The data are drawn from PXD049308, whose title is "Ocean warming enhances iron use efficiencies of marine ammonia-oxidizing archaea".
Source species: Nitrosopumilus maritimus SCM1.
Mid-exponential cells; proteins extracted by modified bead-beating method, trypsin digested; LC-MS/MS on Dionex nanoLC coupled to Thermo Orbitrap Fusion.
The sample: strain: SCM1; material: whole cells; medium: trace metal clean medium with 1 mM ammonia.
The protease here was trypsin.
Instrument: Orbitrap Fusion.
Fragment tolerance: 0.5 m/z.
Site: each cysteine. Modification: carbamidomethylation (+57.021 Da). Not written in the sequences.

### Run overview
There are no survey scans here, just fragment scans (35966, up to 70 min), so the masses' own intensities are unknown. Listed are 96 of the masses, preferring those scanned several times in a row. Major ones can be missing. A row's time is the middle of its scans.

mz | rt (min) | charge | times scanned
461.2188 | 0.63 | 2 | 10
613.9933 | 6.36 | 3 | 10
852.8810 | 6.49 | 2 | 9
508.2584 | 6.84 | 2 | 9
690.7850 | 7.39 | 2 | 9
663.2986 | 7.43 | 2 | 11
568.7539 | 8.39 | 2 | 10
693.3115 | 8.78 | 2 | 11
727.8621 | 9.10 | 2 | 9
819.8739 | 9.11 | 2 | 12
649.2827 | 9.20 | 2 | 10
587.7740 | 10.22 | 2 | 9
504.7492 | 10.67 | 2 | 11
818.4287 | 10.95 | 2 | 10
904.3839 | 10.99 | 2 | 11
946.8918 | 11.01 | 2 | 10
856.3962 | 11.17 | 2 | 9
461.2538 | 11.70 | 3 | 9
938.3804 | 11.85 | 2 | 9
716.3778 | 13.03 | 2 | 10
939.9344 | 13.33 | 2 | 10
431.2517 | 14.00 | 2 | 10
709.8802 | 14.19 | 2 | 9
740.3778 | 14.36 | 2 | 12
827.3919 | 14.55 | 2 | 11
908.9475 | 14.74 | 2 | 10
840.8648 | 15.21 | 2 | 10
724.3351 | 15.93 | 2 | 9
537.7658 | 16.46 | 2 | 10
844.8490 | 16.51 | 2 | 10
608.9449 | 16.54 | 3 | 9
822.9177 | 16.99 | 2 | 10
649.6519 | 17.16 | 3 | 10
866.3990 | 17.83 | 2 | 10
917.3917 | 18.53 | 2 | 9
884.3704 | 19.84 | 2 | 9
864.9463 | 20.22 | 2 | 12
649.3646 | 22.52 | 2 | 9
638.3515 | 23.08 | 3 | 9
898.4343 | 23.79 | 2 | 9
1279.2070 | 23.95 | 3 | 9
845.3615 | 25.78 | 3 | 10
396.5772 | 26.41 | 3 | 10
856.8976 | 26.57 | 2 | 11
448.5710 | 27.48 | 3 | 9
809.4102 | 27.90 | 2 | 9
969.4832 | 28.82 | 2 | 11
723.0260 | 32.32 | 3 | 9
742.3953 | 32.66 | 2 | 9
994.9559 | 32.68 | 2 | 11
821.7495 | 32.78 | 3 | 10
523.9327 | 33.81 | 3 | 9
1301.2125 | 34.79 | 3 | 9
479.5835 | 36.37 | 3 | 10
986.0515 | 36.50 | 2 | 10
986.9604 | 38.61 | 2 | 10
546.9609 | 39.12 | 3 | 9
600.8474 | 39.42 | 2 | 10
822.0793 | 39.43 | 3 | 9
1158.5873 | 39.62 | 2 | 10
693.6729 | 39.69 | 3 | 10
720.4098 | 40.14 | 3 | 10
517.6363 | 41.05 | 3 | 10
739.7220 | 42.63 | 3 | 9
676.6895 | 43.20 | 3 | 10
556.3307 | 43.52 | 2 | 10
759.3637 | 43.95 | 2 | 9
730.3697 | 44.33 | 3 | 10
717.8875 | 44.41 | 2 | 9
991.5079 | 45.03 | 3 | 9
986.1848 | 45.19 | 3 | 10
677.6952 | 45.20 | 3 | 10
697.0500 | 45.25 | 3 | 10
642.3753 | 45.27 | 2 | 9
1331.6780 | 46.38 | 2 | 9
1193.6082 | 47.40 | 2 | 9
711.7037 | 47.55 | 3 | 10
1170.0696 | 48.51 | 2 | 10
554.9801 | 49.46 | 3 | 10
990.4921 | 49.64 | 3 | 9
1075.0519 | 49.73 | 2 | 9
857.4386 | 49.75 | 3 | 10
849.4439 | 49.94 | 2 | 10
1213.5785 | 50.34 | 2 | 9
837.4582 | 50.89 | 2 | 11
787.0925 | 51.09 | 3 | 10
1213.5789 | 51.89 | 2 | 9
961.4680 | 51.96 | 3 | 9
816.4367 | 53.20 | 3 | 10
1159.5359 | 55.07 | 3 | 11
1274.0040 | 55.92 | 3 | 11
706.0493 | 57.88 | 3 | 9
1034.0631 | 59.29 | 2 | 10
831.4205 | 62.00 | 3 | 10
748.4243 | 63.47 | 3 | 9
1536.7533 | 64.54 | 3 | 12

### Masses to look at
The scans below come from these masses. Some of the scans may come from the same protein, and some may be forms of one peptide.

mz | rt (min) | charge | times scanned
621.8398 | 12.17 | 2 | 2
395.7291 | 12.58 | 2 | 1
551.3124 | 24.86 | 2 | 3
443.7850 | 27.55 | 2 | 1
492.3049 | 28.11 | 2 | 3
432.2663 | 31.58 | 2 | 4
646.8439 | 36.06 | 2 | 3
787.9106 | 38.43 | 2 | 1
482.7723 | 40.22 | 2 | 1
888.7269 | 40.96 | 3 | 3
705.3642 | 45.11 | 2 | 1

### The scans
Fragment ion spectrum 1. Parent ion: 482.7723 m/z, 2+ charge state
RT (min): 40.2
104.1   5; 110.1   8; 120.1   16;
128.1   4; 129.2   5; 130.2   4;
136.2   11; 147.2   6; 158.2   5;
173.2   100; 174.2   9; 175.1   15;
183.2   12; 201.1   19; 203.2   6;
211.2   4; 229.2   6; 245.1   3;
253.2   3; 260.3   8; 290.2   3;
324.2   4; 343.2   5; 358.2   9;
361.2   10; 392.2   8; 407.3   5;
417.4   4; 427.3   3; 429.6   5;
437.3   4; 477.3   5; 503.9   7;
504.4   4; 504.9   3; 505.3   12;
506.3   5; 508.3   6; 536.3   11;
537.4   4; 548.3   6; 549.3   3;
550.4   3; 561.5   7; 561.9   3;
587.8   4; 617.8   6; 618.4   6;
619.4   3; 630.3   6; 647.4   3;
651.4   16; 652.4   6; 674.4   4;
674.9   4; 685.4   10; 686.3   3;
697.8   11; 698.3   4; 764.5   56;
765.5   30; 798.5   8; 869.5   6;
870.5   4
Peptide call: SILDEFIK
P(correct): 99%
Identified fragments: 173.2 a2; 764.5 y6; 765.5 y6 isotope; 201.1 b2; 120.1 imm F; 651.4 y5; 183.2 b2-H2O; 536.3 y4; 260.3 y2; 147.2 y1; 652.4 y5 isotope; 407.3 y3; 129.2 y1-H2O; 537.4 y4 isotope

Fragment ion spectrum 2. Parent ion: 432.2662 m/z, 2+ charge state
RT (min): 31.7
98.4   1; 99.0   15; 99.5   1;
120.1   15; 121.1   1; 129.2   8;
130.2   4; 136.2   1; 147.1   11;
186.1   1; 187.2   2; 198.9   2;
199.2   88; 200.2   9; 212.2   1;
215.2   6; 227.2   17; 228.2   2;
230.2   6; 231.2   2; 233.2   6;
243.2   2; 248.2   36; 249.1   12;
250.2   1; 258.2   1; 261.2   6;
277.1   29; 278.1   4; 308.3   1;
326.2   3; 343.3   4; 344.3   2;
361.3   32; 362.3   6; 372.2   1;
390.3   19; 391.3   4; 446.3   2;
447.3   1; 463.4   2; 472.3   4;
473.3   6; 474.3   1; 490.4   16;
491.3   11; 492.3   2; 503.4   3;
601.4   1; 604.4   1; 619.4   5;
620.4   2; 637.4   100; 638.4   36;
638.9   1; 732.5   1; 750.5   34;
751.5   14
Peptide call: LLFELTK
P(correct): 99%
Identified fragments: 637.4 y5; 199.2 a2; 248.2 y2; 638.4 y5 isotope; 750.5 y6; 361.3 y3; 227.2 b2; 490.4 y4; 120.1 imm F; 751.5 y6 isotope; 147.1 y1; 129.2 y1-H2O; 362.3 y3 isotope; 230.2 y2-H2O; 473.3 y4-NH3; 619.4 y5-H2O; 472.3 y4-H2O; 343.3 y3-H2O; 503.4 b4; 474.3 y4-NH3 isotope

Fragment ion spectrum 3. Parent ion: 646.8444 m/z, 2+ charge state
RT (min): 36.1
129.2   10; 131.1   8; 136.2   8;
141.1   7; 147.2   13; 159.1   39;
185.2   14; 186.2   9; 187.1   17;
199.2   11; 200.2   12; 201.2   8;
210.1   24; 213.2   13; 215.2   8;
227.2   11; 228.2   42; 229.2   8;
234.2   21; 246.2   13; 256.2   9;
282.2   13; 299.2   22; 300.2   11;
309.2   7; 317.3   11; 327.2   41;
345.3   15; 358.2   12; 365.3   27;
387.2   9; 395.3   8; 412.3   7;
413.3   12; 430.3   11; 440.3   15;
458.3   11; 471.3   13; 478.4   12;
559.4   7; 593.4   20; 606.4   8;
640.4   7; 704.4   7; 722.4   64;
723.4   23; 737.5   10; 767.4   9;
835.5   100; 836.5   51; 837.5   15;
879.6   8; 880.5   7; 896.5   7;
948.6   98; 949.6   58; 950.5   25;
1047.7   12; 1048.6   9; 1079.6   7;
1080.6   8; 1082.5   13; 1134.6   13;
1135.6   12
Peptide call: ASSVLIEDIMSK
P(correct): 99%
Identified fragments: 835.5 y7; 948.6 y8; 722.4 y6; 949.6 y8 isotope; 836.5 y7 isotope; 228.2 b3-H2O; 327.2 b4-H2O; 159.1 b2; 365.3 y3; 723.4 y6 isotope; 234.2 y2; 593.4 y5; 345.3 b4; 440.3 b5-H2O; 1134.6 y10; 246.2 b3; 147.2 y1; 1047.7 y9; 1135.6 y10 isotope; 478.4 y4; 317.3 a4; 430.3 a5; 458.3 b5; 129.2 y1-H2O; 1048.6 y9 isotope; 131.1 a2; 141.1 b2-H2O; 704.4 y6-H2O

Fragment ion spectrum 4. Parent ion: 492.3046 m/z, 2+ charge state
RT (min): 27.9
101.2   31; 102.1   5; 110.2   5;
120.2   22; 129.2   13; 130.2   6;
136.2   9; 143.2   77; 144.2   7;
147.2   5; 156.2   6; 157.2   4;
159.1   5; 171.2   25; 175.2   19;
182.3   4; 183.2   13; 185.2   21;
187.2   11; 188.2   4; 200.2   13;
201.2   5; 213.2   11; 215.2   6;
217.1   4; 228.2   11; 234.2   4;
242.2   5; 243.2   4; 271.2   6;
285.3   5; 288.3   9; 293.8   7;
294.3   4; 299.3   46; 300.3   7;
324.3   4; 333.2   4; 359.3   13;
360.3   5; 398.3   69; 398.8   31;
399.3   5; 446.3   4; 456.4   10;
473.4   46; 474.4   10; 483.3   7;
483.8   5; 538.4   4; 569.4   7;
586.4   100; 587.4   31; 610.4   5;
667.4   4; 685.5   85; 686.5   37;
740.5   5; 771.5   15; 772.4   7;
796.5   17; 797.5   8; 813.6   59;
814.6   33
Peptide call: GIQVLNALR
P(correct): 99%
Identified fragments: 586.4 y5; 685.5 y6; 143.2 a2; 398.3 b4; 813.6 y7; 299.3 b3; 473.4 y4; 686.5 y6 isotope; 814.6 y7 isotope; 587.4 y5 isotope; 171.2 b2; 175.2 y1; 796.5 y7-NH3; 359.3 y3; 456.4 y4-NH3; 474.4 y4 isotope; 288.3 y2; 797.5 y7-NH3 isotope; 569.4 y5-NH3; 293.8 y5++

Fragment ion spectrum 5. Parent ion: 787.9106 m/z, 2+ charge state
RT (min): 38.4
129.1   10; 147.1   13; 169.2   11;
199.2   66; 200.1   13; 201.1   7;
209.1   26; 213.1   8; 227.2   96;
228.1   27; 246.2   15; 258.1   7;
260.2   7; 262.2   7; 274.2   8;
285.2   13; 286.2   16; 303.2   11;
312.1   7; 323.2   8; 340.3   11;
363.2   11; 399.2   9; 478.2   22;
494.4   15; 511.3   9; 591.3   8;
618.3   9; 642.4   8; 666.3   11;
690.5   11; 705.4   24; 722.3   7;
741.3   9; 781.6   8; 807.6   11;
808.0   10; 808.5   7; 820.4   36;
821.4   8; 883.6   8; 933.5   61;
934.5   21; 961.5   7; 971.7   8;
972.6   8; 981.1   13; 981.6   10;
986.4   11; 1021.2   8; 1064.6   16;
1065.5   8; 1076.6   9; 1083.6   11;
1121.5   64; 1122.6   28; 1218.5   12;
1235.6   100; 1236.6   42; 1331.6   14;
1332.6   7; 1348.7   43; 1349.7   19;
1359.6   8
Peptide call: LLINGMLDNIDSEK
P(correct): 99%
Identified fragments: 1235.6 y11; 227.2 b2; 199.2 a2; 1121.5 y10; 933.5 y8; 1348.7 y12; 1236.6 y11 isotope; 820.4 y7; 1122.6 y10 isotope; 209.1 b2-H2O; 705.4 y6; 478.2 y4; 934.5 y8 isotope; 1349.7 y12 isotope; 1064.6 y9; 494.4 b5-NH3; 1331.6 y12-NH3; 147.1 y1; 1218.5 y11-NH3; 363.2 y3; 340.3 b3; 129.1 y1-H2O; 511.3 b5; 618.3 y11++; 642.4 b6; 1065.5 y9 isotope; 821.4 y7 isotope; 591.3 y5; 258.1 y2-H2O; 1332.6 y12-NH3 isotope; 722.3 y13-H2O++

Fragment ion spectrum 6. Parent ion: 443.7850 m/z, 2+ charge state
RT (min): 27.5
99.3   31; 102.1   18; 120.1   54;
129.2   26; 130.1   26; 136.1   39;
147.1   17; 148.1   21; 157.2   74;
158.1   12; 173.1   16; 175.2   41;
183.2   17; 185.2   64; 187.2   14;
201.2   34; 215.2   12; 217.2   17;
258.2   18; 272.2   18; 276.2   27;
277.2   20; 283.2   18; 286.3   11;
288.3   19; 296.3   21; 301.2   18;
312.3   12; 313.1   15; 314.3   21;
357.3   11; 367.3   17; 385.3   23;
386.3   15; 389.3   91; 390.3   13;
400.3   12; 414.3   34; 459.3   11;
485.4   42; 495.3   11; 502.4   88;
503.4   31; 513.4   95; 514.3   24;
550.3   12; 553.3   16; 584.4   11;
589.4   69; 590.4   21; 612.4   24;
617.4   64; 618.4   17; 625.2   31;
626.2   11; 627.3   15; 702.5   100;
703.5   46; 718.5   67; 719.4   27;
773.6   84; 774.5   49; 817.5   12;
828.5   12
Peptide call: IAISLLEK
P(correct): 99%
Identified fragments: 702.5 y6; 389.3 y3; 502.4 y4; 773.6 y7; 157.2 a2; 589.4 y5; 185.2 b2; 774.5 y7 isotope; 703.5 y6 isotope; 503.4 y4 isotope; 276.2 y2; 130.1 y1-NH3; 129.2 y1-H2O; 385.3 b4; 590.4 y5 isotope; 258.2 y2-H2O; 367.3 b4-H2O; 147.1 y1; 390.3 y3 isotope; 357.3 a4

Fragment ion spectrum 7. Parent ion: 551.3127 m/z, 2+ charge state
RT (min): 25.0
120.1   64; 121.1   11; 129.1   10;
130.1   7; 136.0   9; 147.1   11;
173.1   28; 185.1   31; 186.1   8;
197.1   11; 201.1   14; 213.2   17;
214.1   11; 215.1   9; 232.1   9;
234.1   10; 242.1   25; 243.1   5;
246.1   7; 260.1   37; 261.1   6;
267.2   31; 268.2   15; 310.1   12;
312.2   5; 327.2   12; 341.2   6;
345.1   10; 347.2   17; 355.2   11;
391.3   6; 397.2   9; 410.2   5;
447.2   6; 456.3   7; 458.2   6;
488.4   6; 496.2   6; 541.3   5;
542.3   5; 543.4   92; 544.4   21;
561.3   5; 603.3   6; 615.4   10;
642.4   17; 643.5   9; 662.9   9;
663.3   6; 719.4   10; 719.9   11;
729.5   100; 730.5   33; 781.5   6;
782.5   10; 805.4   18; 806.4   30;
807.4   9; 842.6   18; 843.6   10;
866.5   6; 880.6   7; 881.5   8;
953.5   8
Peptide call: DGSISVPVLSK
P(correct): 99%
Identified fragments: 729.5 y7; 543.4 y5; 260.1 b3; 730.5 y7 isotope; 173.1 b2; 242.1 b3-H2O; 544.4 y5 isotope; 842.6 y8; 642.4 y6; 347.2 y3; 355.2 b4-H2O; 147.1 y1; 234.1 y2; 843.6 y8 isotope; 345.1 a4; 129.1 y1-H2O; 643.5 y6 isotope; 232.1 a3; 541.3 b6-H2O

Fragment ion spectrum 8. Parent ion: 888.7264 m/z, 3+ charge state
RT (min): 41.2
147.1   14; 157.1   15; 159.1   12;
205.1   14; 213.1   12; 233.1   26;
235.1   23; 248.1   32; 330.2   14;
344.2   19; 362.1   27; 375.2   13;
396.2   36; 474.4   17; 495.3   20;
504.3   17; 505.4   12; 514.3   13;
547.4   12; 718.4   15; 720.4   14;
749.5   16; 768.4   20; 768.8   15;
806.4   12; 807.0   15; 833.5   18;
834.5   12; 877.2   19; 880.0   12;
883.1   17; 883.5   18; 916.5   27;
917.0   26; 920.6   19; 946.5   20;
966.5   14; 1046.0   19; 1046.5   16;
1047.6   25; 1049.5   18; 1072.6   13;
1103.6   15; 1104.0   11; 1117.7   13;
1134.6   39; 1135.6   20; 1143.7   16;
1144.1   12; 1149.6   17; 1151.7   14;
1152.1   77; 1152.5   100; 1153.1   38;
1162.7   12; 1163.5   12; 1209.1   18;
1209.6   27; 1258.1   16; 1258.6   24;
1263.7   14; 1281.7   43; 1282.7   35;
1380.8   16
Peptide call: CSNPDCVTNSTEHIESIMDVIDK
P(correct): 99%
Identified fragments: 1152.1 y20++; 248.1 b2; 362.1 b3; 916.5 y16++ or b16++; 920.6 y8; 344.2 b3-H2O; 1046.0 y18++; 833.5 y7 or b7; 1049.5 y9; 1209.1 y21++; 883.1 precursor-H2O+++; 474.4 y4; 1103.6 y19++; 147.1 y1; 720.4 y6; 375.2 y3; 1162.7 y10

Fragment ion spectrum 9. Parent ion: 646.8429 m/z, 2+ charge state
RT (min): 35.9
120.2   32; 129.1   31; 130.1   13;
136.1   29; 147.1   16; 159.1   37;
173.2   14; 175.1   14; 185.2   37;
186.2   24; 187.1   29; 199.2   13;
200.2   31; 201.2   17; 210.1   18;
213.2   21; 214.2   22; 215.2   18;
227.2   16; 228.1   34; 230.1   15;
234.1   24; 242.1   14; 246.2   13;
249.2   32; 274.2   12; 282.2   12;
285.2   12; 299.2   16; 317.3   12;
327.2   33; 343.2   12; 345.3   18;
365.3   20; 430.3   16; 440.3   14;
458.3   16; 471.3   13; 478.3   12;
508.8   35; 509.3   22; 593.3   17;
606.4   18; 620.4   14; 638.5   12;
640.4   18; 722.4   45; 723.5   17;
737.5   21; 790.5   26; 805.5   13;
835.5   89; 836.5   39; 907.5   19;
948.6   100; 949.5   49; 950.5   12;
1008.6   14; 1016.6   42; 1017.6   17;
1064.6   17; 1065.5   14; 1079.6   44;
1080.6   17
Same precursor as scan 3 and at about the same time. Recurring here: scan 3's y1, y2, y3, y4, y5, y6, y7 and y8.
Peptide call: ASSVLIEDIMSK
P(correct): 99%
Identified fragments: 948.6 y8; 835.5 y7; 949.5 y8 isotope; 722.4 y6; 836.5 y7 isotope; 159.1 b2; 228.1 b3-H2O; 327.2 b4-H2O; 129.1 y1-H2O; 234.1 y2; 365.3 y3; 345.3 b4; 593.3 y5; 723.5 y6 isotope; 147.1 y1; 458.3 b5; 430.3 a5; 440.3 b5-H2O; 246.2 b3; 478.3 y4; 317.3 a4

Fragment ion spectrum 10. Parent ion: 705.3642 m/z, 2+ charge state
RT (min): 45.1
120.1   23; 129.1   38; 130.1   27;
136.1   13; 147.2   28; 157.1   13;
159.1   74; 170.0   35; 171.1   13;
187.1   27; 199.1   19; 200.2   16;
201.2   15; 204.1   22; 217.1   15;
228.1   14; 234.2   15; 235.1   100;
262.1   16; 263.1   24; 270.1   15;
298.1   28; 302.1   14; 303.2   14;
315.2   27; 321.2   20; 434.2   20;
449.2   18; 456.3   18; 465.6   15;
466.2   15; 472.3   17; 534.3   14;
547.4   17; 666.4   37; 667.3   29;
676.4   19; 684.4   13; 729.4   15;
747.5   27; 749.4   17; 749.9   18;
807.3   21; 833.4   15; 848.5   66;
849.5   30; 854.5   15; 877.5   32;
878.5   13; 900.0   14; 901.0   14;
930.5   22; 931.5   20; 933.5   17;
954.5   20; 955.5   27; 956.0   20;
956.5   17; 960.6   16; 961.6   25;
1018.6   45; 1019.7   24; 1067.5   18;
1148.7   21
Peptide call: DFEGLTAEILSSK
P(correct): 99%
Identified fragments: 235.1 a2; 848.5 y8; 1018.6 y10; 129.1 y1-H2O; 849.5 y8 isotope; 147.2 y1; 747.5 y7; 961.6 y9; 263.1 b2; 1019.7 y10 isotope; 120.1 imm F; 1148.7 a11; 321.2 y3; 434.2 y4; 676.4 y6; 449.2 b4; 547.4 y5; 729.4 y7-H2O; 234.2 y2; 217.1 y2-NH3; 534.3 a5

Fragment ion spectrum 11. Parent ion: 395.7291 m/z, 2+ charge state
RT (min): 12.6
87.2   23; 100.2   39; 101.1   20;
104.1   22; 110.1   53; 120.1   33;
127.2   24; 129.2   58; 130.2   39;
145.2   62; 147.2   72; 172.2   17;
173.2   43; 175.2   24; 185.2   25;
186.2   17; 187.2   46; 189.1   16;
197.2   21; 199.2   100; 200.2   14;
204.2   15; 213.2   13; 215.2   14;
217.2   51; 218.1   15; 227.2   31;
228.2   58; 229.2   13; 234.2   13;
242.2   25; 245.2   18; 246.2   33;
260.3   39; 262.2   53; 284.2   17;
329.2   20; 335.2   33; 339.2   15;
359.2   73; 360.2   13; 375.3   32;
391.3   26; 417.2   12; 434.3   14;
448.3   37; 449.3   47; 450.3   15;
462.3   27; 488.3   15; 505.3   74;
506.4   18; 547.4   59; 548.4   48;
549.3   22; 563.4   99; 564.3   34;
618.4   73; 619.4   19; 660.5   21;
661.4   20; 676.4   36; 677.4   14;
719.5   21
Peptide call: ATINMIK
P(correct): 99%
Identified fragments: 505.3 y4; 618.4 y5; 147.2 y1; 145.2 a2; 129.2 y1-H2O; 173.2 b2; 260.3 y2; 391.3 y3; 242.2 y2-H2O; 104.1 imm M; 719.5 y6; 619.4 y5 isotope; 506.4 y4 isotope; 488.3 y4-NH3

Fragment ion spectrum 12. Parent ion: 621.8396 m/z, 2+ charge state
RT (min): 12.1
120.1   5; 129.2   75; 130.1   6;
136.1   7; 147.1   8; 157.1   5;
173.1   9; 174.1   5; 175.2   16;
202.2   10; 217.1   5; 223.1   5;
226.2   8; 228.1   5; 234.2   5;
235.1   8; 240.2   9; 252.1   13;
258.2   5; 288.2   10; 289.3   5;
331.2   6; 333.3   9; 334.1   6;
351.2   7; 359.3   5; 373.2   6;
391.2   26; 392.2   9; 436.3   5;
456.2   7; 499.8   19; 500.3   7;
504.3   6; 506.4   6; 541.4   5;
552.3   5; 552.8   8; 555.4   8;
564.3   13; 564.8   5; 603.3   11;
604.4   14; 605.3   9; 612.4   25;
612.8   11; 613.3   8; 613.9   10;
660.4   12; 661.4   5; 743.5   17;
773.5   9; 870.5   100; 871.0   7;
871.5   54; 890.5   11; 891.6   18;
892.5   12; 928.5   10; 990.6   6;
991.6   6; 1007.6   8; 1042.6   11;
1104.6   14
Peptide call: DEKPIGVISER
P(correct): 99%
Identified fragments: 870.5 y8; 391.2 y3; 612.4 a6; 499.8 y9++; 175.2 y1; 564.3 y10++; 660.4 y6; 612.8 precursor-H2O++; 603.3 y5; 392.2 y3 isotope; 773.5 y7; 504.3 y4; 661.4 y6 isotope; 217.1 a2; 157.1 y1-H2O

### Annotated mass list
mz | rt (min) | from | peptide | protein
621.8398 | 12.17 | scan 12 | DEKPIGVISER | Signal transduction protein with CBS domains (A9A5G3)
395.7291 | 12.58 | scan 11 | ATINMIK | pyrI
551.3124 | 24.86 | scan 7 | DGSISVPVLSK | Transcriptional regulator, AsnC family (A9A580)
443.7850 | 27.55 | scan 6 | IAISLLEK | Restriction endonuclease type IV Mrr domain-containing protein (A9A386)
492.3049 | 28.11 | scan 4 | GIQVLNALR | pyrI
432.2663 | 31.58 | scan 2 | LLFELTK | Transcriptional regulator, AsnC family (A9A580)
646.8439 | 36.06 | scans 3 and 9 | ASSVLIEDIMSK | Signal transduction protein with CBS domains (A9A5G3)
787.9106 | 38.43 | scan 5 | LLINGMLDNIDSEK | Signal transduction protein with CBS domains (A9A5G3)
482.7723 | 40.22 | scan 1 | SILDEFIK | Restriction endonuclease type IV Mrr domain-containing protein (A9A386)
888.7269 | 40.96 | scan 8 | CSNPDCVTNSTEHIESIMDVIDK | pyrI
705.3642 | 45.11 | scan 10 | DFEGLTAEILSSK | Restriction endonuclease type IV Mrr domain-containing protein (A9A386)

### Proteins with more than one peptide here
- Scans 1, 6 and 10: 3 peptides of Restriction endonuclease type IV Mrr domain-containing protein (Nmar_0619, A9A386). These scans cover residues 43-50, 71-78 and 93-105 of its 217 residues.
- Scans 2 and 7: 2 peptides of Transcriptional regulator, AsnC family (Nmar_0383, A9A580). These scans cover residues 3-20 of its 145 residues.
- Scans 3, 5, 9 and 12: 3 peptides of Signal transduction protein with CBS domains (Nmar_0778, A9A5G3). These scans cover residues 41-51, 64-75 and 126-139 of its 140 residues.
- Scans 4, 8 and 11: 3 peptides of Aspartate carbamoyltransferase regulatory chain (pyrI, A9A2Q6). These scans cover residues 25-33, 81-87 and 109-131 of its 153 residues.